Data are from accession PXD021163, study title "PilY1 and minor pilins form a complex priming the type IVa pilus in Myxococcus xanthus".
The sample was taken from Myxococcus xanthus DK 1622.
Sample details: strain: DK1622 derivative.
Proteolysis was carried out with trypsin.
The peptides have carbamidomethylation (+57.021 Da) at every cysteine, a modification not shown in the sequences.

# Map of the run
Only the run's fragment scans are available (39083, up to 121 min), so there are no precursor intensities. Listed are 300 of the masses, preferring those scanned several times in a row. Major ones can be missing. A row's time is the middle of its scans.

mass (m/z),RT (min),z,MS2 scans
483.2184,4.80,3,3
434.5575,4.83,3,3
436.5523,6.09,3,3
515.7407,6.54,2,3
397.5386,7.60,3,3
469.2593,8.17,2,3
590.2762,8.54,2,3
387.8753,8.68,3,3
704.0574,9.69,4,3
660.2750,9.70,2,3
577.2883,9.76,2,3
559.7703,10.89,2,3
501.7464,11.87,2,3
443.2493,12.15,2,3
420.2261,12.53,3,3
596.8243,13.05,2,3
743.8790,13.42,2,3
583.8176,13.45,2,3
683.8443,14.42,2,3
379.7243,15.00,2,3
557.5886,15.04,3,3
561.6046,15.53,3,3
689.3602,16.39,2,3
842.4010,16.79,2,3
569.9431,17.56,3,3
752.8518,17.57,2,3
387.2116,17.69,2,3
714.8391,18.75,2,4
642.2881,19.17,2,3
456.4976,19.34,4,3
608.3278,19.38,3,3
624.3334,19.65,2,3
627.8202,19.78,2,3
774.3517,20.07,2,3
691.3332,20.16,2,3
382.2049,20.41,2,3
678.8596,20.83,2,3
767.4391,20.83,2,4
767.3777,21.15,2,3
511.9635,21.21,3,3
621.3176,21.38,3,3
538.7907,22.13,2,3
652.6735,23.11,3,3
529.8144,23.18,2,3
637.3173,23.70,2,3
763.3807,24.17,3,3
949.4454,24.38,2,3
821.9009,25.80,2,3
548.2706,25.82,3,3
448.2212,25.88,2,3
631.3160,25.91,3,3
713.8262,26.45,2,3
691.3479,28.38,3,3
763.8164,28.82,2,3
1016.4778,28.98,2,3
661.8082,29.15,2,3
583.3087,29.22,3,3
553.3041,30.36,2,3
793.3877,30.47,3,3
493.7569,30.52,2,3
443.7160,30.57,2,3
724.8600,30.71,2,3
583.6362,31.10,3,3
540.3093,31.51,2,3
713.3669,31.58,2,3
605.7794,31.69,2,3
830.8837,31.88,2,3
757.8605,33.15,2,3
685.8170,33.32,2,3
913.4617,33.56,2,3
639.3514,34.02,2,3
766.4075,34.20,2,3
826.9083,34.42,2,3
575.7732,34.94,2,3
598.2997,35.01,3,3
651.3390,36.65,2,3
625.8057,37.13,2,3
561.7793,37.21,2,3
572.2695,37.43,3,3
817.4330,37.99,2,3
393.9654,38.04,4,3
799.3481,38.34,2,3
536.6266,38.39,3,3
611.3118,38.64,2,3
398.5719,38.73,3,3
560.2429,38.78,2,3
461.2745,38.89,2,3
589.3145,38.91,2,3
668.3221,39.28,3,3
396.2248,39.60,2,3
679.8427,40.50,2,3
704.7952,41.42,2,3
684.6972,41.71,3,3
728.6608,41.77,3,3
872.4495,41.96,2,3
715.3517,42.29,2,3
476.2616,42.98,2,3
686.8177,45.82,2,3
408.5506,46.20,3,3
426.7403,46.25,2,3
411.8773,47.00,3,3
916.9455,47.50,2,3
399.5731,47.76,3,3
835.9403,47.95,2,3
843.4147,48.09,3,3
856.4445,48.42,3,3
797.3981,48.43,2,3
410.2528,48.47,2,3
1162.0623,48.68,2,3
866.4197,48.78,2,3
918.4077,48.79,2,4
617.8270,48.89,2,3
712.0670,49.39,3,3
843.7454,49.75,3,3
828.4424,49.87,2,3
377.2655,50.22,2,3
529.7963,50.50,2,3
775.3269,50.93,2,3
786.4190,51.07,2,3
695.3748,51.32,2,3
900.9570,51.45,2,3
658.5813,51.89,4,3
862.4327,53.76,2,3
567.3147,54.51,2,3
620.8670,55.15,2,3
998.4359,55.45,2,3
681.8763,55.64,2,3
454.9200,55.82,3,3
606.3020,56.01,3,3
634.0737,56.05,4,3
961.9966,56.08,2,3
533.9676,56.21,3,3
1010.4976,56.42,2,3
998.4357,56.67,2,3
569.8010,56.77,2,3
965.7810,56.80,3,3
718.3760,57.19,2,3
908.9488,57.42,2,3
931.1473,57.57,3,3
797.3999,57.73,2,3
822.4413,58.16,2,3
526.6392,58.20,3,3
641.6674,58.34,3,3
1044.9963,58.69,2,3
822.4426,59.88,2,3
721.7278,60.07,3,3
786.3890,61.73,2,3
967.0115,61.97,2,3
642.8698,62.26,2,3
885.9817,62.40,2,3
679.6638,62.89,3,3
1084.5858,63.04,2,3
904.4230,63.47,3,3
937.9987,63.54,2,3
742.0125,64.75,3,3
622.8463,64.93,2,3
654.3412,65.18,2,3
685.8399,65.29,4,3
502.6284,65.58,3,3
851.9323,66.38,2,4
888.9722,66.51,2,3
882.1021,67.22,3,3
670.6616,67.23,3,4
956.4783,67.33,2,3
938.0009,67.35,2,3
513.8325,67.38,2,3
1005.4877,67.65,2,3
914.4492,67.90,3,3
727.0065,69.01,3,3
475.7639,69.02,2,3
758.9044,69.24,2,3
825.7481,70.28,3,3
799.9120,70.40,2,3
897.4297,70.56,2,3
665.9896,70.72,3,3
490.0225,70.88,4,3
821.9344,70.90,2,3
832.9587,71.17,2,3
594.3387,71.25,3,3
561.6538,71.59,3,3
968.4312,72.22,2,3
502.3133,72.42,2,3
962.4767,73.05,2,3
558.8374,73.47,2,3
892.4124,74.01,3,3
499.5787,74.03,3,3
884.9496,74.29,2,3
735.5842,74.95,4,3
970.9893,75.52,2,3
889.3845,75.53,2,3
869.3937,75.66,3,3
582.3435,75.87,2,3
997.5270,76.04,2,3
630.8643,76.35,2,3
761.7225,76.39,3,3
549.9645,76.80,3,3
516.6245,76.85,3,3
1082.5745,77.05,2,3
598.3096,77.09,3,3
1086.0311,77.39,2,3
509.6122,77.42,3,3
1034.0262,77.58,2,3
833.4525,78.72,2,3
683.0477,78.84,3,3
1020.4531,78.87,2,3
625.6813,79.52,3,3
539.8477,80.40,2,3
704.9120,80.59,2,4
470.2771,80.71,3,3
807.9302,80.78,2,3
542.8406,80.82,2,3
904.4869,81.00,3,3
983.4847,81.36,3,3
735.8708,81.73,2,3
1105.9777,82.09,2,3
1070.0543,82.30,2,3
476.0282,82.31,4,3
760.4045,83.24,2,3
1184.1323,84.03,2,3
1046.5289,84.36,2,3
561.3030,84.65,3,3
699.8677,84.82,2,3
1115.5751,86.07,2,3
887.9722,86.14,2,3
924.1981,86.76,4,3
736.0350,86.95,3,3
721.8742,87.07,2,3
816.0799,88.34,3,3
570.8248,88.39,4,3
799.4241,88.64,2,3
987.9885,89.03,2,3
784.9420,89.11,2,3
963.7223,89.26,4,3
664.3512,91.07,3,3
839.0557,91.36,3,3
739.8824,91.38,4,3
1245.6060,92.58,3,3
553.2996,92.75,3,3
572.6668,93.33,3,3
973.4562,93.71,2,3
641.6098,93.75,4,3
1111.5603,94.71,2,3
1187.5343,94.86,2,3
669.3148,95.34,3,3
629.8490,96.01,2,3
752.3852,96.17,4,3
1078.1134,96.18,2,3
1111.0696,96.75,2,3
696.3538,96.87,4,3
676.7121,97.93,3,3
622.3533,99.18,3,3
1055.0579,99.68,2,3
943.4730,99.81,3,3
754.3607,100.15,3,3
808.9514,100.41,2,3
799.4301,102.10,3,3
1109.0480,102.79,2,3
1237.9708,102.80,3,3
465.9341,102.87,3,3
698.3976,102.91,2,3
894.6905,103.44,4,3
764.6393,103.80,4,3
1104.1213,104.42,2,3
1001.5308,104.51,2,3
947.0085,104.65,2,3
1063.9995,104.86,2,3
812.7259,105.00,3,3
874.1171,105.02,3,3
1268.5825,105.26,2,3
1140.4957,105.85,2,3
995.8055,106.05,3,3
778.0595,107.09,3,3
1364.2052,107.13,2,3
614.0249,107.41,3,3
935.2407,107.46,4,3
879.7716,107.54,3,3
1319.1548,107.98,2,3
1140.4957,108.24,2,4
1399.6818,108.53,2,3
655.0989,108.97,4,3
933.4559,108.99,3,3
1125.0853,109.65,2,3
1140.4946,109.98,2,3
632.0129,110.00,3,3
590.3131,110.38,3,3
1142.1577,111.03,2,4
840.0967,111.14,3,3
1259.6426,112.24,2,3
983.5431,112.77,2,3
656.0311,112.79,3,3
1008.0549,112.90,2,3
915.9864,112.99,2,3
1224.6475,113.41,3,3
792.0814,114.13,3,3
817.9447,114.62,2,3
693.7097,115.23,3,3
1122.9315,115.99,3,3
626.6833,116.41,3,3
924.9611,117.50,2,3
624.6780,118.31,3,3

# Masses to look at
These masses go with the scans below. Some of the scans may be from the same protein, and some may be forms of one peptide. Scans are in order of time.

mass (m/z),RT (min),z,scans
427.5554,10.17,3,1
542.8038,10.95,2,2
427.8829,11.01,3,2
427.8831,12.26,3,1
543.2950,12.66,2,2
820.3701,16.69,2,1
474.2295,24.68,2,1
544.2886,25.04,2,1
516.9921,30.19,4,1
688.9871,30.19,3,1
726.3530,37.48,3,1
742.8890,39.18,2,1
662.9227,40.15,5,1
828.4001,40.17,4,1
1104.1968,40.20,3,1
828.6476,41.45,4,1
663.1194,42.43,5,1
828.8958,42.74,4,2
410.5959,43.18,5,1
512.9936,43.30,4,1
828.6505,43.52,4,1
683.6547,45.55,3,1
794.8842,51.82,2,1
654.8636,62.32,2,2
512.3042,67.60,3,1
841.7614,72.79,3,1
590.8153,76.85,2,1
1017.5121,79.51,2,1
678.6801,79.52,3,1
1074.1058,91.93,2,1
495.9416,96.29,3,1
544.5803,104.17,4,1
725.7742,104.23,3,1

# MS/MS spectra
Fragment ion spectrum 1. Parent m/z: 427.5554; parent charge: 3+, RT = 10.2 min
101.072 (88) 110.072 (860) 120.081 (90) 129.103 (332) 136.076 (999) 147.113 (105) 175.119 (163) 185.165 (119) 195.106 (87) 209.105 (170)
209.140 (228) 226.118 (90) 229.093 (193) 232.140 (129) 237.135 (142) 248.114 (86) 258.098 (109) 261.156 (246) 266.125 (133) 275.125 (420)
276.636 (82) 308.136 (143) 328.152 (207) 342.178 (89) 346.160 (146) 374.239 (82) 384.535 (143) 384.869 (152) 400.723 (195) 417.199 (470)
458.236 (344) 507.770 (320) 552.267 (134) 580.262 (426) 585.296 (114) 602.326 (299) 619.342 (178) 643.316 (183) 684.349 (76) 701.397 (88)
Assignment: HHAAYVNNLNK
Conf.: 99%
Other candidates: -
Explained peaks: 110.072 is immonium H; 129.103 is y1-H2O; 136.076 is immonium Y; 147.113 is y1; 209.105 is b4++; 229.093 is internal NN; 261.156 is y2; 275.125 is b2; 328.152 is b3-H2O; 342.178 is internal NNL; 346.160 is b3; 374.239 is y3; 417.199 is b4; 552.267 is a5; 580.262 is b5; 585.296 is y5-NH3; 602.326 is y5; 701.397 is y6

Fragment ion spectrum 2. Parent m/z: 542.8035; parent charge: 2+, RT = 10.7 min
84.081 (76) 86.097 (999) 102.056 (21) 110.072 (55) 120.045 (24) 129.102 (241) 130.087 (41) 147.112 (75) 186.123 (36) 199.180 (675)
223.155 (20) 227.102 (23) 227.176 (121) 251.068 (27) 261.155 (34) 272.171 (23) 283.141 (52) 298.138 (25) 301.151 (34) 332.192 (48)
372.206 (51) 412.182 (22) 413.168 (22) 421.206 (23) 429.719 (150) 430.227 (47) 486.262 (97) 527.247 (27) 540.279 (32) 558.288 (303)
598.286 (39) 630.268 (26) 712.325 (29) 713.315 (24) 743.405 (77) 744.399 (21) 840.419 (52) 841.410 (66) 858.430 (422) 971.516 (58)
Assignment: LLDGKPEANK
Conf.: 99%
Other candidates: -
Explained peaks: 84.081 is immonium K-NH3; 86.097 is immonium L/I; 102.056 is immonium E; 129.102 is y1-H2O; 130.087 is y1-NH3; 147.112 is y1; 186.123 is internal GK; 199.180 is a2; 227.102 is internal PE; 227.176 is b2; 261.155 is y2; 298.138 is internal PEA; 301.151 is internal DGK; 332.192 is y3; 372.206 is y7++; 412.182 is internal PEAN; 421.206 is y8-NH3++; 429.719 is y8++; 486.262 is y9++; 540.279 is y5-H2O; 558.288 is y5; 743.405 is y7; 840.419 is y8-H2O; 841.410 is y8-NH3; 858.430 is y8; 971.516 is y9

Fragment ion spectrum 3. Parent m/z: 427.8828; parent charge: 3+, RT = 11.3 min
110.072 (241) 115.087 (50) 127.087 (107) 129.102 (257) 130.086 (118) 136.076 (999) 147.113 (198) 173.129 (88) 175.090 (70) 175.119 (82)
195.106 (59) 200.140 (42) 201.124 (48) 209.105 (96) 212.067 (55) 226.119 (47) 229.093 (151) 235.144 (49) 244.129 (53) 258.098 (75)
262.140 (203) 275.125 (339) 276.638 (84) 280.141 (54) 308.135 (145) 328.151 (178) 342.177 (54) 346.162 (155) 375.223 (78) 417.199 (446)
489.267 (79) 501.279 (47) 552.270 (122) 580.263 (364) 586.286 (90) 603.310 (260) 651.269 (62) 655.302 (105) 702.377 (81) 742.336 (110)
Compared with scan 1, the neutral mass is about 0.98 Da heavier. Shared peaks include scan 1's b2, b3, b4, b4++, b5 and y1. Moved by the same mass: that scan's y2 to 262.140, y3 to 375.223, y5 to 603.310, y6 to 702.377.
Assignment: HHAAYVNNLN[+0.9840]K
Conf.: 98%
Other candidates: -
Explained peaks: 110.072 is immonium H; 129.102 is y1-H2O; 130.086 is y1-NH3; 136.076 is immonium Y; 147.113 is y1; 209.105 is b4++; 229.093 is internal NN; 244.129 is y2-H2O; 262.140 is y2; 275.125 is b2; 280.141 is internal HAA; 328.151 is b3-H2O; 342.177 is internal NNL; 346.162 is b3; 375.223 is y3; 417.199 is b4; 489.267 is y4; 552.270 is a5; 580.263 is b5; 586.286 is y5-NH3; 603.310 is y5; 702.377 is y6

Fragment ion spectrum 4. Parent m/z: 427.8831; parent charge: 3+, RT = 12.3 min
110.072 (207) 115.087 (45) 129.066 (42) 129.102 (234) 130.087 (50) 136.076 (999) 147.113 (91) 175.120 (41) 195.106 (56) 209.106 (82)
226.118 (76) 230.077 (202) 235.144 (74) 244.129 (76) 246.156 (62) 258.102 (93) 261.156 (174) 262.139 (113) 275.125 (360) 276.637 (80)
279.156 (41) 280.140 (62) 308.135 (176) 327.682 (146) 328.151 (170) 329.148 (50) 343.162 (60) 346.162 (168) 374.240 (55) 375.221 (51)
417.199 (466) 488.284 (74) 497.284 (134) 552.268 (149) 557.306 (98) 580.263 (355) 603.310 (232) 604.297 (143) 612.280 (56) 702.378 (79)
The same precursor as scan 3. A modification may sit on another residue here, which would move the fragments between the two sites. Shared peaks include scan 3's b2, b3, b4, b4++, b5, y1, y5 and y6.
Assignment: HHAAYVN[+0.9840]NLNK
Conf.: 85%
Other candidates: HHAAYVNN[+0.9840]LNK, 10%
The fragments leave the site open.
Explained peaks for the leading candidate: 110.072 is immonium H; 129.102 is y1-H2O; 130.087 is y1-NH3; 136.076 is immonium Y; 147.113 is y1; 209.106 is b4++; 230.077 is internal N[+0.9840]N; 244.129 is y2-NH3; 261.156 is y2; 275.125 is b2; 280.140 is internal HAA; 328.151 is b3-H2O; 329.148 is internal VN[+0.9840]N; 343.162 is internal N[+0.9840]NL; 346.162 is b3; 374.240 is y3; 417.199 is b4; 488.284 is y4; 552.268 is a5; 580.263 is b5; 603.310 is y5; 702.378 is y6

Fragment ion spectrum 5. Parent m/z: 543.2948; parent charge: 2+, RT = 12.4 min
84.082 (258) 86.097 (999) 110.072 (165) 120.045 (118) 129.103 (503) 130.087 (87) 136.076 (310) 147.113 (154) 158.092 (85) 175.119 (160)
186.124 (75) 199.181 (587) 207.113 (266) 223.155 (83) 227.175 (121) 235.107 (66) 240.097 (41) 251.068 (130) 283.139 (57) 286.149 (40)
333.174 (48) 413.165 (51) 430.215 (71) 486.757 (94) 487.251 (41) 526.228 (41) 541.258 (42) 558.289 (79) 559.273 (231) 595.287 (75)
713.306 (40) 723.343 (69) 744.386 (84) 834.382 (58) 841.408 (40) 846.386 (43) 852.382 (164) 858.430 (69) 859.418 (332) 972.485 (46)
Relative to scan 2, the neutral mass is about 0.98 Da heavier. The peaks in common include that scan's b2 and y1. Shifted by that mass, divided by the ion's charge: scan 2's y3 to 333.174, y5 to 559.273, y7 to 744.386, y8 to 859.418, y8++ to 430.215.
Assignment: LLDGKPEAN[+0.9840]K
Conf.: 95%
Other candidates: -
Explained peaks: 84.082 is immonium K-NH3; 86.097 is immonium L/I; 129.103 is y1-H2O; 130.087 is y1-NH3; 147.113 is y1; 186.124 is internal GK; 199.181 is a2; 227.175 is b2; 333.174 is y3; 413.165 is internal PEAN[+0.9840]; 430.215 is y8++; 486.757 is y9++; 541.258 is y5-H2O; 559.273 is y5; 744.386 is y7; 841.408 is y8-H2O; 859.418 is y8; 972.485 is y9

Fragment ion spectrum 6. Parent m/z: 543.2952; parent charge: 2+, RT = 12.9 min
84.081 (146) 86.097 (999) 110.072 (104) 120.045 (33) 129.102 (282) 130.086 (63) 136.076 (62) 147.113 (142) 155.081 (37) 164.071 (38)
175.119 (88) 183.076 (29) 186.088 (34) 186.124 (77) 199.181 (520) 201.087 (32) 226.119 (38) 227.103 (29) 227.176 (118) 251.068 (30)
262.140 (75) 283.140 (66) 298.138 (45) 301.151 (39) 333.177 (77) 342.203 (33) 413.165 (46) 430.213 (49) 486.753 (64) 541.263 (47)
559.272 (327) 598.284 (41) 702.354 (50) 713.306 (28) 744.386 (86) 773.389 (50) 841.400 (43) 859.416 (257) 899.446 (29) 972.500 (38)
The same precursor as scan 5. Shared peaks include that scan's y1, y3, y5, y7, y8, y8++, y9 and y9++.
Assignment: LLDGKPEAN[+0.9840]K
Conf.: 99%
Other candidates: -
Explained peaks: 84.081 is immonium K-NH3; 86.097 is immonium L/I; 129.102 is y1-H2O; 130.086 is y1-NH3; 147.113 is y1; 183.076 is internal EA-H2O; 186.124 is internal GK; 199.181 is a2; 201.087 is internal EA; 227.103 is internal PE; 227.176 is b2; 262.140 is y2; 298.138 is internal PEA; 301.151 is internal DGK; 333.177 is y3; 342.203 is b3; 413.165 is internal PEAN[+0.9840]; 430.213 is y8++; 486.753 is y9++; 541.263 is y5-H2O; 559.272 is y5; 744.386 is y7; 841.400 is y8-H2O; 859.416 is y8; 972.500 is y9

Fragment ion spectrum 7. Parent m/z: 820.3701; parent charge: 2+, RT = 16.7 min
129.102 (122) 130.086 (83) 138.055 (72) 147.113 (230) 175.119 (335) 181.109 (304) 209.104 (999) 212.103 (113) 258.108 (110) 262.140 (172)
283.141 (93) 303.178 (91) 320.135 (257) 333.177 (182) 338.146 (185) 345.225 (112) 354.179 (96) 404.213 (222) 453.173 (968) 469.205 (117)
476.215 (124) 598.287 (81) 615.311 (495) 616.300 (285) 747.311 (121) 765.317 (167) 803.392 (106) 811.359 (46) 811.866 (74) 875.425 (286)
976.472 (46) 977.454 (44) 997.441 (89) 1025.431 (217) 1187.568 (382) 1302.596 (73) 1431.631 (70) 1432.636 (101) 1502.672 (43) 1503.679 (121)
Assignment: HAEDPNTPYPNAADK
Conf.: 99%
Other candidates: -
Explained peaks: 129.102 is y1-H2O; 130.086 is y1-NH3; 147.113 is y1; 181.109 is a2; 209.104 is b2; 212.103 is internal PN; 258.108 is internal AAD; 262.140 is y2; 283.141 is internal PNA; 320.135 is b3-H2O; 333.177 is y3; 338.146 is b3; 354.179 is internal PNAA; 404.213 is y4; 453.173 is b4; 469.205 is internal PNAAD; 476.215 is internal NTPY; 598.287 is y6-NH3; 615.311 is y6; 747.311 is b14++; 765.317 is b7; 811.359 is parent-H2O++; 811.866 is parent-H2O++ iso1; 875.425 is y8; 976.472 is y9; 997.441 is a9; 1025.431 is b9; 1187.568 is y11; 1302.596 is y12; 1431.631 is y13; 1432.636 is y13 iso1; 1502.672 is y14

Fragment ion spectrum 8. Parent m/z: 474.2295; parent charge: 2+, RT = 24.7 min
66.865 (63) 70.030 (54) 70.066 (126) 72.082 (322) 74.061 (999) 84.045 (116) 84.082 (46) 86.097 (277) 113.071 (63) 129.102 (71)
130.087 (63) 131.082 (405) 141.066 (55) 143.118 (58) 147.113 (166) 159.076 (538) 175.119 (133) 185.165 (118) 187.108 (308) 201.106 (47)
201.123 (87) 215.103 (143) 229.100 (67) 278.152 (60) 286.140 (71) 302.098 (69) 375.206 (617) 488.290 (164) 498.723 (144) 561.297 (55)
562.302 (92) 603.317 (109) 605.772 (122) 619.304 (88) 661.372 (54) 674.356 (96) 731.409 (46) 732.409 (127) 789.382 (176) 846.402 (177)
Assignment: TGN[+0.9840]ADLPMK
Conf.: 99%
Other candidates: -
Explained peaks: 70.066 is immonium P; 74.061 is a1; 84.082 is immonium K-NH3; 86.097 is immonium L/I; 129.102 is y1-H2O; 130.087 is y1-NH3; 131.082 is a2; 141.066 is b2-H2O; 147.113 is y1; 159.076 is b2; 201.106 is internal PM-CO; 229.100 is internal PM; 278.152 is y2; 302.098 is internal N[+0.9840]AD; 375.206 is y3; 488.290 is y4; 603.317 is y5; 674.356 is y6; 789.382 is y7; 846.402 is y8

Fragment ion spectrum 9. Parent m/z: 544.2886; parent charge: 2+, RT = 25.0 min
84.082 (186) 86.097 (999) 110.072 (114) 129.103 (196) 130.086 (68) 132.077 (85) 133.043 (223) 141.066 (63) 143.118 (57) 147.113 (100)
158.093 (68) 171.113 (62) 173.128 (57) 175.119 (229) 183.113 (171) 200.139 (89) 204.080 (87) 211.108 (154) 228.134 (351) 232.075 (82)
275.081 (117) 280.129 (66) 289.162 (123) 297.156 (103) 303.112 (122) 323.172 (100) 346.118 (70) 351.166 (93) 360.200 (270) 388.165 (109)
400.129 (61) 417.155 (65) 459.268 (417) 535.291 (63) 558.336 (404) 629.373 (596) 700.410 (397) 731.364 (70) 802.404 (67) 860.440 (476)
Assignment: LNCAAVVAGGR
Conf.: 99%
Other candidates: -
Explained peaks: 86.097 is immonium L/I; 133.043 is immonium C(cam); 143.118 is internal AV-CO; 158.093 is y1-NH3; 171.113 is internal AV; 175.119 is y1; 200.139 is a2; 204.080 is internal CA-CO; 211.108 is b2-NH3; 228.134 is b2; 232.075 is internal CA; 275.081 is internal NC; 289.162 is y3; 303.112 is internal CAA; 346.118 is internal NCA; 360.200 is y4; 388.165 is b3; 417.155 is internal NCAA; 459.268 is y5; 558.336 is y6; 629.373 is y7; 700.410 is y8; 860.440 is y9

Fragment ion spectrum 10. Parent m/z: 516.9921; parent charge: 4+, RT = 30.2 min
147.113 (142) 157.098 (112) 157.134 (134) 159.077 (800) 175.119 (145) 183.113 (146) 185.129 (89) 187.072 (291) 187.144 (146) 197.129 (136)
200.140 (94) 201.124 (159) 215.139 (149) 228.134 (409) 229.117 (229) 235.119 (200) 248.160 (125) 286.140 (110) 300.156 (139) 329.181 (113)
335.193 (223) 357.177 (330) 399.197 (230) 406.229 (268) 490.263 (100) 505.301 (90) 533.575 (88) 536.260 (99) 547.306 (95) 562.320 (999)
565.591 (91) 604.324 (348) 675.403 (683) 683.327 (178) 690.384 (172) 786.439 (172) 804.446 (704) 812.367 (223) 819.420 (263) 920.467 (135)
Assignment: DALAPHM[+15.9949]SAETLEFHHDK
Conf.: 90%
Other candidates: -
Explained peaks: 147.113 is y1; 159.077 is a2; 187.072 is b2; 300.156 is b3; 399.197 is y3; 536.260 is y4; 565.591 is y14+++; 683.327 is y5; 812.367 is y6

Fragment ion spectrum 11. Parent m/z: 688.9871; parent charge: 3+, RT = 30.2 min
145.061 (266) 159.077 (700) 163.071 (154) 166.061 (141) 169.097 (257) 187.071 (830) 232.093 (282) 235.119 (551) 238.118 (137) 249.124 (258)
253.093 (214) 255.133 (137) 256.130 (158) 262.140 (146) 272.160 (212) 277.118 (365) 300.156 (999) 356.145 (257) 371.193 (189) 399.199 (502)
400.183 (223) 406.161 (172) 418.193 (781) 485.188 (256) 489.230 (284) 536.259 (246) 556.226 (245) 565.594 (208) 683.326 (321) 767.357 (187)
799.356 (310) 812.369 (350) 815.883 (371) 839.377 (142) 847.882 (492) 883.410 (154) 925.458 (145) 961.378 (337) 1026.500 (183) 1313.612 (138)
Same neutral mass as scan 10, at another charge and at about the same time. Shared peaks include scan 10's b2, b3, y3, y4, y5 and y6.
Assignment: DALAPHM[+15.9949]SAETLEFHHDK
Conf.: 99%
Other candidates: -
Explained peaks: 159.077 is a2; 169.097 is internal AP; 187.071 is b2; 235.119 is internal PH; 253.093 is internal HD; 262.140 is y2; 272.160 is a3; 300.156 is b3; 371.193 is b4; 399.199 is y3; 536.259 is y4; 683.326 is y5; 767.357 is y13-CH4SO++; 799.356 is y13++; 812.369 is y6; 815.883 is y14-CH4SO++; 839.377 is b8; 847.882 is y14++; 883.410 is y15++; 925.458 is y7; 1026.500 is y8; 1313.612 is y11
Probable second peptide in the scan: FEEPEEEAPASGS/2 at m/z 689.79, with 163.071 is y2; 277.118 is b2; 406.161 is b3; 418.193 is y5; 489.230 is y6; 961.378 is b8

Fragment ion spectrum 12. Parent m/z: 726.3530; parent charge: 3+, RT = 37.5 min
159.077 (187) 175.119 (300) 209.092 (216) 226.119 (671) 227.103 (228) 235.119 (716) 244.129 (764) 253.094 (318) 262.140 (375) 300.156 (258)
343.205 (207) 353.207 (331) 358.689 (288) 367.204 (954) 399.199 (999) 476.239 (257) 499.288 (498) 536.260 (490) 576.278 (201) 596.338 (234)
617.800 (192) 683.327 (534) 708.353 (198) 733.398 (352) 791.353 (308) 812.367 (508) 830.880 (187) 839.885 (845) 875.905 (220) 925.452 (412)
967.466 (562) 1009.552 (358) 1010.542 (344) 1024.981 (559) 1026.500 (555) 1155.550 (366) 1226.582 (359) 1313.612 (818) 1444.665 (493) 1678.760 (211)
Relative to scan 11, the neutral mass is about 112.10 Da heavier. Recurring here: scan 11's y2, y3, y4, y5, y6, y7, y8 and y11.
Assignment: KDALAPHMSAETLEFHHDK
Conf.: 99%
Other candidates: -
Explained peaks: 159.077 is internal SA; 226.119 is b2-H2O; 227.103 is b2-NH3; 235.119 is internal PH; 244.129 is b2; 253.094 is internal HD; 262.140 is y2; 300.156 is internal DAL; 358.689 is b7-NH3++; 367.204 is b7++; 399.199 is y3; 476.239 is b9++; 499.288 is b5; 536.260 is y4; 576.278 is b11++; 596.338 is b6; 617.800 is b12-H2O++; 683.327 is y5; 733.398 is b7; 791.353 is y13++; 812.367 is y6; 830.880 is y14-H2O++; 839.885 is y14++; 925.452 is y7; 967.466 is y17++; 1024.981 is y18++; 1026.500 is y8; 1155.550 is y9; 1226.582 is y10; 1313.612 is y11; 1444.665 is y12; 1678.760 is y14

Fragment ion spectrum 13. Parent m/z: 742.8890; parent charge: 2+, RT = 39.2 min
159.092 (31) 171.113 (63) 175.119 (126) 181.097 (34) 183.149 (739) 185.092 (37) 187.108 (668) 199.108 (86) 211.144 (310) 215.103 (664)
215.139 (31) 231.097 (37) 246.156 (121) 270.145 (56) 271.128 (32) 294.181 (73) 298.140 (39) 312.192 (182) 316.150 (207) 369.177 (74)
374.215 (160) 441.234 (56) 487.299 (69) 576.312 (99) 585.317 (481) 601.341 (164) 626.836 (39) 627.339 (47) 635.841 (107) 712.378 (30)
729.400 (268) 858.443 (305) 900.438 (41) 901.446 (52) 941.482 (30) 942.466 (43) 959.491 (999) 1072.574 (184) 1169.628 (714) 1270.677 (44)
Assignment: DVTPITEQNIQAR
Conf.: 99%
Other candidates: -
Explained peaks: 171.113 is internal TP-CO; 175.119 is y1; 181.097 is internal TP-H2O; 183.149 is internal PI-CO; 187.108 is a2; 199.108 is internal TP; 211.144 is internal PI; 215.103 is b2; 215.139 is internal IT; 231.097 is internal TE; 246.156 is y2; 294.181 is internal TPI-H2O; 298.140 is b3-H2O; 312.192 is internal TPI; 316.150 is b3; 374.215 is y3; 441.234 is internal PITE; 487.299 is y4; 576.312 is y10-H2O++; 585.317 is y10++; 601.341 is y5; 626.836 is y11-H2O++; 627.339 is b6; 635.841 is y11++; 712.378 is y6-NH3; 729.400 is y6; 858.443 is y7; 941.482 is y8-H2O; 942.466 is y8-NH3; 959.491 is y8; 1072.574 is y9; 1169.628 is y10; 1270.677 is y11

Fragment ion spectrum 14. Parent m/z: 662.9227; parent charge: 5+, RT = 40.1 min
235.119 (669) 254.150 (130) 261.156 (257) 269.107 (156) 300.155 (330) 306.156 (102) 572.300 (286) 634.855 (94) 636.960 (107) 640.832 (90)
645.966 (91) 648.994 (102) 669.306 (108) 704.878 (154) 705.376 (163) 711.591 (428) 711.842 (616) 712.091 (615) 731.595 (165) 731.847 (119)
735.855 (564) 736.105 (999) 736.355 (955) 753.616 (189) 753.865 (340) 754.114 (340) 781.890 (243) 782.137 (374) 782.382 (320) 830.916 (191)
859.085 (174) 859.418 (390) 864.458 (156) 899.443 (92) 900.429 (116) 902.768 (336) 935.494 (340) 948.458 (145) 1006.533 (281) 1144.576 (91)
Assignment: DALAPHMSAETLEFHHDKHHAAYVNNLNK
Conf.: 99%
Other candidates: -
Explained peaks: 261.156 is y2; 300.155 is b3; 306.156 is internal APH; 572.300 is y10++; 640.832 is y11++; 648.994 is y16+++; 704.878 is y12++; 705.376 is y12++ iso1; 736.355 is b7; 753.865 is y13-NH3++; 830.916 is y14++; 859.085 is y22+++; 859.418 is y22+++ iso1; 864.458 is y7; 899.443 is y15++; 902.768 is y23+++; 935.494 is y8; 948.458 is y24+++; 1006.533 is y9; 1144.576 is y19++

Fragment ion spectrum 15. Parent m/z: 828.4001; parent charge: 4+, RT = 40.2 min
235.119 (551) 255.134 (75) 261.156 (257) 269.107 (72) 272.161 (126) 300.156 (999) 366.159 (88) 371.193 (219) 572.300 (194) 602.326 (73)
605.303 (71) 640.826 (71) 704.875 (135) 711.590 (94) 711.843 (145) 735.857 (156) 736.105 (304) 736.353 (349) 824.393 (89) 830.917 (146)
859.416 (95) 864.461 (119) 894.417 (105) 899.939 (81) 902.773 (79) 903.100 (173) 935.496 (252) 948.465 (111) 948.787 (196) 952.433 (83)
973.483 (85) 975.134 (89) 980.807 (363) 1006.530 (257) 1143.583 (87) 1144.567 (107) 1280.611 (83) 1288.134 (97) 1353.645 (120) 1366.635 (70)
Same neutral mass as scan 14, in a different charge state and at about the same time. Recurring here: scan 14's y9, y10++, y11++, y12++, y14++, y19++, y23+++ and y24+++.
Assignment: DALAPHMSAETLEFHHDKHHAAYVNNLNK
Conf.: 99%
Other candidates: -
Explained peaks: 235.119 is internal PH; 261.156 is y2; 269.107 is internal HM; 272.161 is a3; 300.156 is b3; 366.159 is internal PHM; 371.193 is b4; 572.300 is y10++; 602.326 is y5; 605.303 is b6; 640.826 is y11++; 704.875 is y12++; 736.353 is b7; 830.917 is y14++; 864.461 is y7; 894.417 is b9; 902.773 is y23+++; 903.100 is y23+++ iso1; 935.496 is y8; 948.465 is y24+++; 980.807 is y25+++; 1006.530 is y9; 1143.583 is y10; 1144.567 is y19++; 1288.134 is y22++; 1353.645 is y23++; 1366.635 is b13

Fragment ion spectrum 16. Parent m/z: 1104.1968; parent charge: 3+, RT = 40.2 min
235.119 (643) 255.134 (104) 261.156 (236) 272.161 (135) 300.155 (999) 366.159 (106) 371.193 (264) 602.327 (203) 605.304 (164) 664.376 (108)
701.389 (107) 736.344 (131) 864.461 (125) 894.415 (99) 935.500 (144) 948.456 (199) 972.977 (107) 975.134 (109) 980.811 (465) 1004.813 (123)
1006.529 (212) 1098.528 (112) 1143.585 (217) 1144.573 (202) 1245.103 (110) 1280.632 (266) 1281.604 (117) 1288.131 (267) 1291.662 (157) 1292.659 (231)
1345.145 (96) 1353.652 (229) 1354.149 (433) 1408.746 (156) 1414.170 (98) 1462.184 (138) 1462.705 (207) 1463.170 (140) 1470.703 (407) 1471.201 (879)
Same neutral mass as scan 15, at another charge and at about the same time. The peaks in common include scan 15's y5, y7, y8, y9, y10, y19++, y22++ and y23++.
Assignment: DALAPHMSAETLEFHHDKHHAAYVNNLNK
Conf.: 99%
Other candidates: -
Explained peaks: 235.119 is internal PH; 261.156 is y2; 272.161 is a3; 300.155 is b3; 366.159 is internal PHM; 371.193 is b4; 602.327 is y5; 605.304 is b6; 701.389 is y6; 736.344 is b7; 864.461 is y7; 894.415 is b9; 935.500 is y8; 972.977 is y16++; 1006.529 is y9; 1098.528 is parent-NH3+++; 1143.585 is y10; 1144.573 is y19++; 1288.131 is y22++; 1345.145 is y23-NH3++; 1353.652 is y23++; 1354.149 is y23++ iso1; 1408.746 is y12; 1462.184 is y25-NH3++; 1470.703 is y25++; 1471.201 is y25++ iso1

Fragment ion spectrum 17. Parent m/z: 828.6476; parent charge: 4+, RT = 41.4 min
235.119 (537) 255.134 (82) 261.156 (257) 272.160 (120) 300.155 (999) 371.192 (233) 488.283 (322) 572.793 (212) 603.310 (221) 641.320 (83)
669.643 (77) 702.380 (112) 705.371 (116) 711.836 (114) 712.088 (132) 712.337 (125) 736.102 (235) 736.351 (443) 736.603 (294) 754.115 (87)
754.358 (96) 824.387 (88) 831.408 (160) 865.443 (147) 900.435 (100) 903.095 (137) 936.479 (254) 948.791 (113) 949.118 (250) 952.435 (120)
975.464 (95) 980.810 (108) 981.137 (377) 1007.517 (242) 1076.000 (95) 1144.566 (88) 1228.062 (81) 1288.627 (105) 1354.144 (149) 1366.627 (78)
Relative to scan 14, the neutral mass is about 0.98 Da heavier. The peaks in common include that scan's b3, b7 and y2. Moved by the same mass, divided by the ion's charge: scan 14's y7 to 865.443, y8 to 936.479, y9 to 1007.517, y10++ to 572.793, y11++ to 641.320.
Assignment: DALAPHMSAETLEFHHDKHHAAYVN[+0.9840]NLNK
Conf.: 95%
Other candidates: -
Explained peaks: 235.119 is internal PH; 261.156 is y2; 272.160 is a3; 300.155 is b3; 371.192 is b4; 488.283 is y4; 572.793 is y10++; 603.310 is y5; 641.320 is y11++; 702.380 is y6; 705.371 is y12++; 736.351 is b7; 824.387 is parent-NH3++++; 831.408 is y14++; 865.443 is y7; 903.095 is y23+++; 936.479 is y8; 948.791 is y24+++; 949.118 is y24+++ iso1; 981.137 is y25+++; 1007.517 is y9; 1076.000 is b19-NH3++; 1144.566 is y10; 1288.627 is y22++; 1354.144 is y23++; 1366.627 is b13

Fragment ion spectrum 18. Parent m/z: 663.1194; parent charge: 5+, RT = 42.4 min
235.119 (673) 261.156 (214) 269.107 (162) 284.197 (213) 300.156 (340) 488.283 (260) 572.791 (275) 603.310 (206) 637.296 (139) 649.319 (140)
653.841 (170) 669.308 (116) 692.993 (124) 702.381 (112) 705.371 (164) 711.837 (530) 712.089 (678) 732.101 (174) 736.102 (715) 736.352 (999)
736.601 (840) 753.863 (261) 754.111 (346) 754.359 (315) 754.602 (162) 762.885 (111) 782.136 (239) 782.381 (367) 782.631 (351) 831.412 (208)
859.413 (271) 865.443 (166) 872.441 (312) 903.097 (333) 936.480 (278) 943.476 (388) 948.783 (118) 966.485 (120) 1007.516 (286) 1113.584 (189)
The same neutral mass as scan 17, at another charge. Shared peaks include scan 17's y7, y8, y9, y10++, y12++, y14++, y23+++ and y24+++.
Assignment: DALAPHMSAETLEFHHDKHHAAYVN[+0.9840]NLNK
Conf.: 90%
Other candidates: DALAPHMSAETLEFHHDKHHAAYVNN[+0.9840]LNK, 5%
The fragments leave the site open.
Explained peaks for the leading candidate: 235.119 is internal PH; 261.156 is y2; 269.107 is internal HM; 300.156 is b3; 488.283 is y4; 572.791 is y10++; 603.310 is y5; 649.319 is y16+++; 702.381 is y6; 705.371 is y12++; 736.352 is b7; 762.885 is y13++; 831.412 is y14++; 859.413 is y22+++; 865.443 is y7; 903.097 is y23+++; 936.480 is y8; 948.783 is y24+++; 1007.516 is y9

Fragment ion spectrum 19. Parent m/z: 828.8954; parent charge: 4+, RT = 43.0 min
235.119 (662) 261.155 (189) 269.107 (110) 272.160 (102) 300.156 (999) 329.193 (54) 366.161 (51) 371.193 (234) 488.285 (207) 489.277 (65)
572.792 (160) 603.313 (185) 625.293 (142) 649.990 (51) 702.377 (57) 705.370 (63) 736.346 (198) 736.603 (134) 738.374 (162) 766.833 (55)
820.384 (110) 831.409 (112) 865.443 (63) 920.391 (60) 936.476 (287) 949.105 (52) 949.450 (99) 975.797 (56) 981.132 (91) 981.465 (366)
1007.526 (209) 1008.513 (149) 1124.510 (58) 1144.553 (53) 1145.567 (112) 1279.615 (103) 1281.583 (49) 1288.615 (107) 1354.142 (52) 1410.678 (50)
Assignment: DALAPHMSAETLEFHHDKHHAAYVN[+0.9840]NLNK isolated at M+1
Conf.: 85%
Other candidates: -
Explained peaks: 235.119 is internal PH; 261.155 is y2; 269.107 is internal HM; 272.160 is a3; 300.156 is b3; 366.161 is internal PHM; 371.193 is b4; 488.285 is y4; 572.792 is y10++; 603.313 is y5; 702.377 is y6; 705.370 is y12++; 736.346 is b7; 831.409 is y14++; 865.443 is y7; 936.476 is y8; 981.132 is y25+++; 981.465 is y25+++ iso1; 1007.526 is y9; 1124.510 is b11; 1279.615 is y22-H2O++; 1288.615 is y22++; 1354.142 is y23++

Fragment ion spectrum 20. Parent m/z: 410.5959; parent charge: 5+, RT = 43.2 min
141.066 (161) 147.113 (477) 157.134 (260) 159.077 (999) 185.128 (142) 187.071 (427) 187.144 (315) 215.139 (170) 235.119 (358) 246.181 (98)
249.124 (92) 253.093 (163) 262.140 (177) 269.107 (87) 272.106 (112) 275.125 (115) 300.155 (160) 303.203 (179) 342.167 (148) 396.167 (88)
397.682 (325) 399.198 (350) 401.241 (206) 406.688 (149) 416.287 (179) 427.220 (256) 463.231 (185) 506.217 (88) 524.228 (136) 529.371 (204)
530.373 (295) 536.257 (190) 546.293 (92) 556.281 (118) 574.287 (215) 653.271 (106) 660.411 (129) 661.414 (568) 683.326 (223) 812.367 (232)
Relative to scan 10, this peptide measures about 16.00 Da lighter. Shared peaks include scan 10's b2, b3, y1, y3, y4, y5 and y6.
Assignment: DALAPHMSAETLEFHHDK
Conf.: 99%
Other candidates: -
Explained peaks: 147.113 is y1; 157.134 is internal AL-CO; 159.077 is a2; 185.128 is internal AL; 187.071 is b2; 187.144 is internal TL-CO; 215.139 is internal TL; 235.119 is internal PH; 253.093 is internal HD; 262.140 is y2; 269.107 is internal HM; 275.125 is internal HH; 300.155 is b3; 342.167 is y5++; 397.682 is y6-H2O++; 399.198 is y3; 406.688 is y6++; 463.231 is y7++; 524.228 is internal PHMSA; 536.257 is y4; 653.271 is internal PHMSAE; 683.326 is y5; 812.367 is y6
Probable second peptide in the scan: GTMLLGVK/2 at m/z 409.74, with 246.181 is y2; 303.203 is y3; 416.287 is y4; 529.371 is y5; 660.411 is y6

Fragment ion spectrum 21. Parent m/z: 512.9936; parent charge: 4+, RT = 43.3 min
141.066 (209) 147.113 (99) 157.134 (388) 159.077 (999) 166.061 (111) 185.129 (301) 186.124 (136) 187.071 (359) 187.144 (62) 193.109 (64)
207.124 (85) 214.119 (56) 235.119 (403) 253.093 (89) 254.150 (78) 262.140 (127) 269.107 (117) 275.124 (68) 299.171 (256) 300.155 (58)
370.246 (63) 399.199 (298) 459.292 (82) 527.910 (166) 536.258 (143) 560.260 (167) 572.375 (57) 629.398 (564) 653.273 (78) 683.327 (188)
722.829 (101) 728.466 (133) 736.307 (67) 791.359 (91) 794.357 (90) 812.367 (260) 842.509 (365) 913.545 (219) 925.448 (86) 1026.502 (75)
Same neutral mass as scan 20, in a different charge state and at about the same time. The peaks in common include that scan's b2, b3, y1, y2, y3, y4, y5 and y6.
Assignment: DALAPHMSAETLEFHHDK
Conf.: 99%
Other candidates: -
Explained peaks: 147.113 is y1; 159.077 is a2; 187.071 is b2; 207.124 is internal PH-CO; 235.119 is internal PH; 253.093 is internal HD; 262.140 is y2; 269.107 is internal HM; 275.124 is internal HH; 300.155 is b3; 399.199 is y3; 527.910 is y13+++; 536.258 is y4; 560.260 is y14+++; 653.273 is internal PHMSAE; 683.327 is y5; 722.829 is y12++; 791.359 is y13++; 794.357 is y6-H2O; 812.367 is y6; 925.448 is y7; 1026.502 is y8
Probable second peptide in the scan: IANVGLAAAVK/2 at m/z 513.82, with 185.129 is b2; 299.171 is b3; 459.292 is y5; 572.375 is y6; 629.398 is y7; 728.466 is y8; 842.509 is y9; 913.545 is y10

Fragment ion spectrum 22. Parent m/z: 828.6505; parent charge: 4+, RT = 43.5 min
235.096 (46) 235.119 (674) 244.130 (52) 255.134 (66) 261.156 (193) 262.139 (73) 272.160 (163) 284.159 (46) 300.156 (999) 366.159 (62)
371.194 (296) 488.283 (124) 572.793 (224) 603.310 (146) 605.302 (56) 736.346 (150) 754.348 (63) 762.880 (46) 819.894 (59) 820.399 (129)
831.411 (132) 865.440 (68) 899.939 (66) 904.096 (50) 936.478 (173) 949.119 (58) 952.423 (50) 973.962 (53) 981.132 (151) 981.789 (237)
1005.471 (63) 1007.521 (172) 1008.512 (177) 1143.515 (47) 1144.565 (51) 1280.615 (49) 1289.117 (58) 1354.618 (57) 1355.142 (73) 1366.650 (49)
The same precursor as scan 17, but 2 min later. Shared peaks include that scan's y5, y7, y8, y9, y10, y10++, y14++ and y25+++.
Assignment: DALAPHMSAETLEFHHDKHHAAYVN[+0.9840]NLNK
Conf.: 90%
Other candidates: -
Explained peaks: 235.119 is internal PH; 244.130 is y2-NH3; 261.156 is y2; 272.160 is a3; 300.156 is b3; 366.159 is internal PHM; 371.194 is b4; 488.283 is y4; 572.793 is y10++; 603.310 is y5; 605.302 is b6; 736.346 is b7; 762.880 is y13++; 831.411 is y14++; 865.440 is y7; 899.939 is y15++; 936.478 is y8; 981.132 is y25+++; 1007.521 is y9; 1144.565 is y10; 1355.142 is b24++

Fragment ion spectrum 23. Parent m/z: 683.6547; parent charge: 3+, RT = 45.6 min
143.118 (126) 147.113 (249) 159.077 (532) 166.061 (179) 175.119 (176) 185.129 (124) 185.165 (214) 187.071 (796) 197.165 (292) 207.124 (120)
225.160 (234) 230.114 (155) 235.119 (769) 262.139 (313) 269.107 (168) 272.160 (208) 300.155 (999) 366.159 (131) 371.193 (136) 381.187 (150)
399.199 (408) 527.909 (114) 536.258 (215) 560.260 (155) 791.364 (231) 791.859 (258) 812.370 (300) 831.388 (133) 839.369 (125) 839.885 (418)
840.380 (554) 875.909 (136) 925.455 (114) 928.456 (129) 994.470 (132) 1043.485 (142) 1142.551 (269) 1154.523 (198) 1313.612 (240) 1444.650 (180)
Same neutral mass as scan 20, at another charge, but 2 min later. Recurring here: scan 20's b2, b3, y1, y2, y3, y4 and y6.
Assignment: DALAPHMSAETLEFHHDK
Conf.: 99%
Other candidates: -
Explained peaks: 147.113 is y1; 159.077 is a2; 185.129 is internal AL; 187.071 is b2; 207.124 is internal PH-CO; 235.119 is internal PH; 262.139 is y2; 269.107 is internal HM; 272.160 is a3; 300.155 is b3; 366.159 is internal PHM; 371.193 is b4; 381.187 is y3-H2O; 399.199 is y3; 536.258 is y4; 791.364 is y13++; 812.370 is y6; 839.885 is y14++; 840.380 is y14++ iso1; 925.455 is y7; 1313.612 is y11; 1444.650 is y12

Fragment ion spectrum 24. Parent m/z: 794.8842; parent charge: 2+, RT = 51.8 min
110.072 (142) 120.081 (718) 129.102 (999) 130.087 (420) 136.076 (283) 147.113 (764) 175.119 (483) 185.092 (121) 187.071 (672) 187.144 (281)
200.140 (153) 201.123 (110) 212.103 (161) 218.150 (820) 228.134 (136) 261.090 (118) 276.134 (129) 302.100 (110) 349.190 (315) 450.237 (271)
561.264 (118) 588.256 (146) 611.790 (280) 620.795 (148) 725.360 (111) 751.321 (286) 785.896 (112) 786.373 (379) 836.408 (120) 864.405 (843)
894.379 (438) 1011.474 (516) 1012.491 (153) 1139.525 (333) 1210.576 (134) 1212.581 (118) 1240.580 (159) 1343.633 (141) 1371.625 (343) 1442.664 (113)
Assignment: RMGNEYLFQTMAK
Conf.: 99%
Other candidates: -
Explained peaks: 120.081 is immonium F; 129.102 is y1-H2O; 130.087 is y1-NH3; 136.076 is immonium Y; 147.113 is y1; 200.140 is y2-H2O; 201.123 is y2-NH3; 218.150 is y2; 276.134 is internal FQ; 349.190 is y3; 450.237 is y4; 561.264 is y5-NH3; 588.256 is b5; 611.790 is b10-H2O++; 620.795 is b10++; 725.360 is y6; 751.321 is b6; 786.373 is parent-NH3++; 836.408 is a7; 864.405 is b7; 1011.474 is b8; 1139.525 is b9; 1212.581 is a10; 1240.580 is b10; 1343.633 is a11; 1371.625 is b11; 1442.664 is b12

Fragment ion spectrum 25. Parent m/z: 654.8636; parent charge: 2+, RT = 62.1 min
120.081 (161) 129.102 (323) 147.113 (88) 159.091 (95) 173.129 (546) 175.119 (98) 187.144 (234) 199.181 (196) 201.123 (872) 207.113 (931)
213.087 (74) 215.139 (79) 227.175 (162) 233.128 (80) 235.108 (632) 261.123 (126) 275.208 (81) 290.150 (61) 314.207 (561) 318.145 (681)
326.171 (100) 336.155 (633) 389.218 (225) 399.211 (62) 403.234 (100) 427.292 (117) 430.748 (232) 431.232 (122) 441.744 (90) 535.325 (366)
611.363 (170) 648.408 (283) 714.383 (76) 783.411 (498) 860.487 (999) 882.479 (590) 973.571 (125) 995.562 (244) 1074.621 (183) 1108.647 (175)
Assignment: SFTLPDLPYKK
Conf.: 99%
Other candidates: -
Explained peaks: 120.081 is immonium F; 129.102 is y1-H2O; 147.113 is y1; 187.144 is internal TL-CO; 207.113 is a2; 213.087 is internal PD; 215.139 is internal TL; 233.128 is internal PY-CO; 235.108 is b2; 261.123 is internal PY; 275.208 is y2; 318.145 is b3-H2O; 326.171 is internal LPD; 336.155 is b3; 389.218 is internal PYK; 430.748 is y7++; 431.232 is b4-H2O; 535.325 is y4; 648.408 is y5; 714.383 is internal PDLPYK; 860.487 is y7; 973.571 is y8; 1074.621 is y9
Probable second peptide in the scan: TVLIVGDVLHSR/2 at m/z 654.89, with 175.119 is y1; 201.123 is b2; 314.207 is b3; 399.211 is y3; 427.292 is b4; 611.363 is y5; 783.411 is y7; 882.479 is y8; 995.562 is y9; 1108.647 is y10

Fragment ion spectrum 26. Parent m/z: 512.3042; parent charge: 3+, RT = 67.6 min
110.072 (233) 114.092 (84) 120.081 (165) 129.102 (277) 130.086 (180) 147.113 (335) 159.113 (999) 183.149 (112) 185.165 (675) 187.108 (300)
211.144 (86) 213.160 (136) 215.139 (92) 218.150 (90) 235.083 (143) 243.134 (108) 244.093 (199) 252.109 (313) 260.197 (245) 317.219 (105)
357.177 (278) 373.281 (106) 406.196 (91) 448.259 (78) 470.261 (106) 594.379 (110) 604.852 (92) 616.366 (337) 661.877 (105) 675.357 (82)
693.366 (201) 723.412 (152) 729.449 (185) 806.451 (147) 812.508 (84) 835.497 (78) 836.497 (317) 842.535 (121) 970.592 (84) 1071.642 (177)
Assignment: VINHTQLINELLK
Conf.: 99%
Other candidates: -
Explained peaks: 110.072 is immonium H; 129.102 is y1-H2O; 130.086 is y1-NH3; 147.113 is y1; 185.165 is a2; 213.160 is b2; 215.139 is internal EL-CO; 243.134 is internal EL; 244.093 is internal NE; 252.109 is internal NH; 260.197 is y2; 357.177 is internal INE; 373.281 is y3; 470.261 is internal LINE; 604.852 is y10++; 616.366 is y5; 661.877 is y11++; 675.357 is b6-H2O; 693.366 is b6; 729.449 is y6; 806.451 is b7; 842.535 is y7; 970.592 is y8; 1071.642 is y9

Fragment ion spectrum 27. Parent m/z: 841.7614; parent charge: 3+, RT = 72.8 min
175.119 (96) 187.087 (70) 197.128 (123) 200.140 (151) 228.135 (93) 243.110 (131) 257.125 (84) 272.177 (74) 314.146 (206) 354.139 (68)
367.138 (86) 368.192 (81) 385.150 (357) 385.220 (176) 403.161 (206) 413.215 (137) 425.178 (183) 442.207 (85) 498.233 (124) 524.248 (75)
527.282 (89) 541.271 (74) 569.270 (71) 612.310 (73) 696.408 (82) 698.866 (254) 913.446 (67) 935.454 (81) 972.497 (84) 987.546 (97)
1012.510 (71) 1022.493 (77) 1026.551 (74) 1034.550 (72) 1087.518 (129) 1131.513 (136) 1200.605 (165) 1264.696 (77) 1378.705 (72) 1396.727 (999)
Assignment: ESWLAQGGQAVPVLDCTQVVHTK
Conf.: 90%
Other candidates: -
Explained peaks: 197.128 is internal VP; 200.140 is internal QV-CO; 228.135 is internal QV; 243.110 is internal QGG; 257.125 is internal AQG; 314.146 is internal AQGG; 368.192 is y3-NH3; 385.150 is b3-H2O; 385.220 is y3; 403.161 is b3; 498.233 is b4-H2O; 569.270 is b5-H2O; 698.866 is y12++; 972.497 is y8; 1087.518 is y9; 1200.605 is y10; 1378.705 is y12-H2O; 1396.727 is y12

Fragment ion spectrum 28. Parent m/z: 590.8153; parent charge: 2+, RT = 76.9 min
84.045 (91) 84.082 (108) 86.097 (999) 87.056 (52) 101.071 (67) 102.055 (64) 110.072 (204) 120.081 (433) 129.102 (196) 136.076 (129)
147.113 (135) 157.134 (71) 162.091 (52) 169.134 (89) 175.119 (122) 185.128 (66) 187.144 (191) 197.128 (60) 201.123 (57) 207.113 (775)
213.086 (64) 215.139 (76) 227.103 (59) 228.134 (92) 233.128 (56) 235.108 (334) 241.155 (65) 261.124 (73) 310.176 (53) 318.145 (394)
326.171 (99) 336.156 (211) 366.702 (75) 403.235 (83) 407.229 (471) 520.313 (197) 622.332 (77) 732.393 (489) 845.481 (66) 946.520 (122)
Relative to scan 25, this peptide measures about 128.10 Da lighter. Shared peaks include scan 25's b2, b3 and y1. Shifted by that mass, divided by the ion's charge: scan 25's y4 to 407.229 (y3 here), y5 to 520.313 (y4 here), y7 to 732.393 (y6 here), y7++ to 366.702 (y6++ here), y8 to 845.481 (y7 here).
Assignment: SFTLPDLPYK
Conf.: 99%
Other candidates: -
Explained peaks: 84.082 is immonium K-NH3; 86.097 is immonium L/I; 120.081 is immonium F; 129.102 is y1-H2O; 136.076 is immonium Y; 147.113 is y1; 187.144 is internal TL-CO; 197.128 is internal TL-H2O; 207.113 is a2; 213.086 is internal PD; 215.139 is internal TL; 233.128 is internal PY-CO; 235.108 is b2; 261.124 is internal PY; 310.176 is y2; 318.145 is b3-H2O; 326.171 is internal LPD; 336.156 is b3; 366.702 is y6++; 407.229 is y3; 520.313 is y4; 732.393 is y6; 845.481 is y7; 946.520 is y8

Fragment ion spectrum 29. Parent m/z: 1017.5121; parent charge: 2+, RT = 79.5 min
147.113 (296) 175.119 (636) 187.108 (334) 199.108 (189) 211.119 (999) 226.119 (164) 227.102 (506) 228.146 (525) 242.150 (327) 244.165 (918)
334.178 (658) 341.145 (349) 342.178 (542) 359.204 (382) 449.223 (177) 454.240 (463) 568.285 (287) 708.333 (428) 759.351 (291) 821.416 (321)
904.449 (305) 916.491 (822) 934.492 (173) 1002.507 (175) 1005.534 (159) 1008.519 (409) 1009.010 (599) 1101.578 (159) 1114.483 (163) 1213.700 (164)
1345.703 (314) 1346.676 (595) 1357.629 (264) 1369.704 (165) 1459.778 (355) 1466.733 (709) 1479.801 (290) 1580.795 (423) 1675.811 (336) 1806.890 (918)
Assignment: ARPENPGSLIQAFYMPSR
Conf.: 90%
Other candidates: -
Explained peaks: 175.119 is y1; 199.108 is internal PE-CO; 211.119 is b2-NH3; 227.102 is internal PE; 228.146 is b2; 242.150 is internal IQ; 341.145 is internal PEN; 342.178 is y3-NH3; 359.204 is y3; 454.240 is b4; 568.285 is b5; 1008.519 is parent-H2O++; 1009.010 is parent-NH3++; 1369.704 is y12; 1466.733 is y13; 1580.795 is y14; 1675.811 is b15; 1806.890 is y16

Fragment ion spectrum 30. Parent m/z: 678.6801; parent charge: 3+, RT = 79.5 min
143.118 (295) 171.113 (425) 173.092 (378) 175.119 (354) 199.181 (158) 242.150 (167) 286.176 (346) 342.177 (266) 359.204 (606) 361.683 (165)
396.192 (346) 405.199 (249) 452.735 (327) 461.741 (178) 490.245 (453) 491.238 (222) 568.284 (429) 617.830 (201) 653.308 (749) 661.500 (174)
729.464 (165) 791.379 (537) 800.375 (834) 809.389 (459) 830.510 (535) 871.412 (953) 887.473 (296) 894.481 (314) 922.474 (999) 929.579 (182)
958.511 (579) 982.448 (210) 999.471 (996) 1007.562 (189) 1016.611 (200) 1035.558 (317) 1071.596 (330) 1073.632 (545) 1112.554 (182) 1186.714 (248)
The same neutral mass as scan 29, in a different charge state and at about the same time. The peaks in common include scan 29's b5, y1 and y3.
Assignment: ARPENPGSLIQAFYMPSR
Conf.: 99%
Other candidates: -
Explained peaks: 175.119 is y1; 242.150 is internal IQ; 342.177 is y3-NH3; 359.204 is y3; 361.683 is b7++; 396.192 is b8-H2O++; 405.199 is b8++; 452.735 is b9-H2O++; 461.741 is b9++; 490.245 is y4; 491.238 is y8-H2O++; 568.284 is b5; 617.830 is b12++; 653.308 is y5; 791.379 is b8-H2O; 800.375 is y6; 809.389 is b8; 871.412 is y7; 894.481 is a9; 922.474 is b9; 982.448 is y8-NH3; 999.471 is y8; 1007.562 is a10; 1035.558 is b10; 1112.554 is y9
Probable second peptide in the scan: AVLGSVTQSLLLR/2 at m/z 678.92, with 171.113 is b2; 729.464 is y6; 830.510 is y7; 929.579 is y8; 1016.611 is y9; 1073.632 is y10; 1186.714 is y11

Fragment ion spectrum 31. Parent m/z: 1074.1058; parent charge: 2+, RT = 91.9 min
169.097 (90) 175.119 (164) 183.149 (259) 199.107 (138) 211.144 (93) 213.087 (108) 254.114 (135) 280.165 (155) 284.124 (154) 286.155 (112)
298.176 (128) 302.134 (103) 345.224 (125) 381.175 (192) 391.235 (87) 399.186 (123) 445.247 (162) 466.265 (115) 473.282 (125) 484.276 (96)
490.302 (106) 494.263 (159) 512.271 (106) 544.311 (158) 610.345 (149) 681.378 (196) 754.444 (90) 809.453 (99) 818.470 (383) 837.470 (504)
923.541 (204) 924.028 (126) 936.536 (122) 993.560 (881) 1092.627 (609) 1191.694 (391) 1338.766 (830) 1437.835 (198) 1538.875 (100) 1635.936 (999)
Assignment: ETAPLPTVFVVGVGVAHQGLR
Conf.: 99%
Other candidates: -
Explained peaks: 169.097 is internal AP; 175.119 is y1; 183.149 is internal PL-CO; 199.107 is internal PT; 211.144 is internal PL; 213.087 is b2-H2O; 280.165 is internal PTV-H2O; 284.124 is b3-H2O; 298.176 is internal PTV; 302.134 is b3; 345.224 is y3; 381.175 is b4-H2O; 399.186 is b4; 445.247 is internal PTVF; 473.282 is y4; 484.276 is a5; 494.263 is b5-H2O; 512.271 is b5; 544.311 is internal PTVFV; 610.345 is y5; 681.378 is y6; 818.470 is y16++; 837.470 is y8; 923.541 is y18++; 936.536 is y9; 993.560 is y10; 1092.627 is y11; 1191.694 is y12; 1338.766 is y13; 1437.835 is y14; 1538.875 is y15; 1635.936 is y16

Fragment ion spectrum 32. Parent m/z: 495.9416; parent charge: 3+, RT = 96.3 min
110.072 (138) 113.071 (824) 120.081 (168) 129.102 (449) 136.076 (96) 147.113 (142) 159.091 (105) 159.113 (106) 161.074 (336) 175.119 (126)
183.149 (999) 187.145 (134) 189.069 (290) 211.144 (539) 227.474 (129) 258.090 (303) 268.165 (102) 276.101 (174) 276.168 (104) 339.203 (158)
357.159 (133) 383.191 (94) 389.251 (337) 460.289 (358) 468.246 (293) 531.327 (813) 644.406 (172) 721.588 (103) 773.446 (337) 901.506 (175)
Assignment: GMSVPLQELAALTR
Conf.: 99%
Other candidates: -
Explained peaks: 161.074 is a2; 175.119 is y1; 183.149 is internal PL-CO; 189.069 is b2; 211.144 is internal PL; 258.090 is b3-H2O; 276.101 is b3; 276.168 is y2; 339.203 is internal PLQ; 357.159 is b4-H2O; 389.251 is y3; 460.289 is y4; 468.246 is internal PLQE; 531.327 is y5; 644.406 is y6; 773.446 is y7; 901.506 is y8

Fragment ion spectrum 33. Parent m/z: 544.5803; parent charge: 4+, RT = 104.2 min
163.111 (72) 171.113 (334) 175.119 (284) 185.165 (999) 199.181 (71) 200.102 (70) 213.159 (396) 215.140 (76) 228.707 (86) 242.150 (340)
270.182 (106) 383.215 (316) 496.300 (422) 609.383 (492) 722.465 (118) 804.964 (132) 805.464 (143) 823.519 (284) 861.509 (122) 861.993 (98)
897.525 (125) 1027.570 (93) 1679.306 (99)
Assignment: VLGIALSGGRDSLLTLLIAHR
Conf.: 99%
Other candidates: -
Explained peaks: 171.113 is internal LG; 175.119 is y1; 185.165 is a2; 213.159 is b2; 215.140 is internal LT; 242.150 is internal GIA; 270.182 is b3; 383.215 is y3; 496.300 is y4; 609.383 is y5; 722.465 is y6; 804.964 is y15++; 805.464 is y15++ iso1; 823.519 is y7; 861.509 is y16++

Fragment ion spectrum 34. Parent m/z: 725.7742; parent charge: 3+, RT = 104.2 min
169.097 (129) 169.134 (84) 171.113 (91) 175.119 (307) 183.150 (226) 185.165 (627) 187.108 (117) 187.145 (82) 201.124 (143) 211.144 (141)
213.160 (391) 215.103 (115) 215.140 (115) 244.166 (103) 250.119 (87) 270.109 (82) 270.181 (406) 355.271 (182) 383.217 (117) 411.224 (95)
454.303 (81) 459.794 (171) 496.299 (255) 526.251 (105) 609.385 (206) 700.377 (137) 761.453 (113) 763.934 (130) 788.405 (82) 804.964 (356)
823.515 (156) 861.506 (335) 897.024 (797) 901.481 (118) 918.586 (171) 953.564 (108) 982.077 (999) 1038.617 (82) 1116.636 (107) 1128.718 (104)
The same neutral mass as scan 33, in a different charge state and at about the same time. The peaks in common include that scan's b3, y1, y3, y4, y5, y7, y15++ and y16++.
Assignment: VLGIALSGGRDSLLTLLIAHR
Conf.: 99%
Other candidates: -
Explained peaks: 171.113 is internal LG; 175.119 is y1; 185.165 is a2; 187.145 is internal LT-CO; 201.124 is internal LS; 213.160 is b2; 215.140 is internal LT; 270.181 is b3; 383.217 is y3; 454.303 is b5; 459.794 is y8-H2O++; 496.299 is y4; 609.385 is y5; 761.453 is y14++; 804.964 is y15++; 823.515 is y7; 861.506 is y16++; 897.024 is y17++; 918.586 is y8-H2O; 953.564 is y18++; 982.077 is y19++; 1038.617 is y20++

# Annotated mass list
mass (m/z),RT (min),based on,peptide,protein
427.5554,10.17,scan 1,HHAAYVNNLNK,sodB
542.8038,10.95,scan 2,LLDGKPEANK,sodB
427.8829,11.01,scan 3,HHAAYVNNLN[+0.9840]K,sodB
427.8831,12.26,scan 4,HHAAYVN[+0.9840]NLNK (site uncertain),sodB
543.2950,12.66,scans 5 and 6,LLDGKPEAN[+0.9840]K,sodB
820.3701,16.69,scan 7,HAEDPNTPYPNAADK,Iron-sulfur cluster binding protein (Q1DFK7)
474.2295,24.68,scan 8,TGN[+0.9840]ADLPMK,sodB
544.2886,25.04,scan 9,LNCAAVVAGGR,nadE
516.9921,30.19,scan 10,DALAPHM[+15.9949]SAETLEFHHDK,sodB
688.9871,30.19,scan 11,DALAPHM[+15.9949]SAETLEFHHDK,sodB
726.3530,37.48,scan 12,KDALAPHMSAETLEFHHDK,sodB
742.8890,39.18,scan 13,DVTPITEQNIQAR,nadE
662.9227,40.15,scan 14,DALAPHMSAETLEFHHDKHHAAYVNNLNK,sodB
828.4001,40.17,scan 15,DALAPHMSAETLEFHHDKHHAAYVNNLNK,sodB
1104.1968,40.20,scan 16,DALAPHMSAETLEFHHDKHHAAYVNNLNK,sodB
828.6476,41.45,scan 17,DALAPHMSAETLEFHHDKHHAAYVN[+0.9840]NLNK,sodB
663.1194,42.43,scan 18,DALAPHMSAETLEFHHDKHHAAYVN[+0.9840]NLNK (site uncertain),sodB
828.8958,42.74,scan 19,DALAPHMSAETLEFHHDKHHAAYVN[+0.9840]NLNK isolated at M+1,sodB
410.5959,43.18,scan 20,DALAPHMSAETLEFHHDK,sodB
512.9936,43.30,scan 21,DALAPHMSAETLEFHHDK,sodB
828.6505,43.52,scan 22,DALAPHMSAETLEFHHDKHHAAYVN[+0.9840]NLNK,sodB
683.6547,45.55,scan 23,DALAPHMSAETLEFHHDK,sodB
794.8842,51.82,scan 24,RMGNEYLFQTMAK,Iron-sulfur cluster binding protein (Q1DFK7)
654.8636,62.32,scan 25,SFTLPDLPYKK,sodB
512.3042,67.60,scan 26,VINHTQLINELLK,Iron-sulfur cluster binding protein (Q1DFK7)
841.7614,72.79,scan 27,ESWLAQGGQAVPVLDCTQVVHTK,nadE
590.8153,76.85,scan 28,SFTLPDLPYK,sodB
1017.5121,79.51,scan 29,ARPENPGSLIQAFYMPSR,nadE
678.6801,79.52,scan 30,ARPENPGSLIQAFYMPSR,nadE
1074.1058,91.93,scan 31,ETAPLPTVFVVGVGVAHQGLR,nadE
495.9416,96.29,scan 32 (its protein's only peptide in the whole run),GMSVPLQELAALTR,TerB family tellurite resistance protein (A0A7Y4IIF9) (rests on one peptide)
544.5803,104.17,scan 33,VLGIALSGGRDSLLTLLIAHR,nadE
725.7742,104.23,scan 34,VLGIALSGGRDSLLTLLIAHR,nadE

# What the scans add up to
- Scans 1, 2, 3, 4, 5, 6, 8, 10, 11, 12, 14, 15, 16, 17, 18, 19, 20, 21, 22, 23, 25 and 28: 8 peptides of Superoxide dismutase (sodB, Q1D2Y6). These scans cover residues 2-51 and 138-146 of its 193 residues.
- Scans 7, 24 and 26: 3 peptides of Iron-sulfur cluster binding protein (MXAN_0286, Q1DFK7). These scans cover residues 495-507, 545-557 and 645-659 of its 735 residues.
- Scans 9, 13, 27, 29, 30, 31, 33 and 34: 6 peptides of Glutamine-dependent NAD(+) synthetase (nadE, Q1CXA5). These scans cover residues 75-106, 275-297, 350-370, 375-392 and 437-449 of its 630 residues.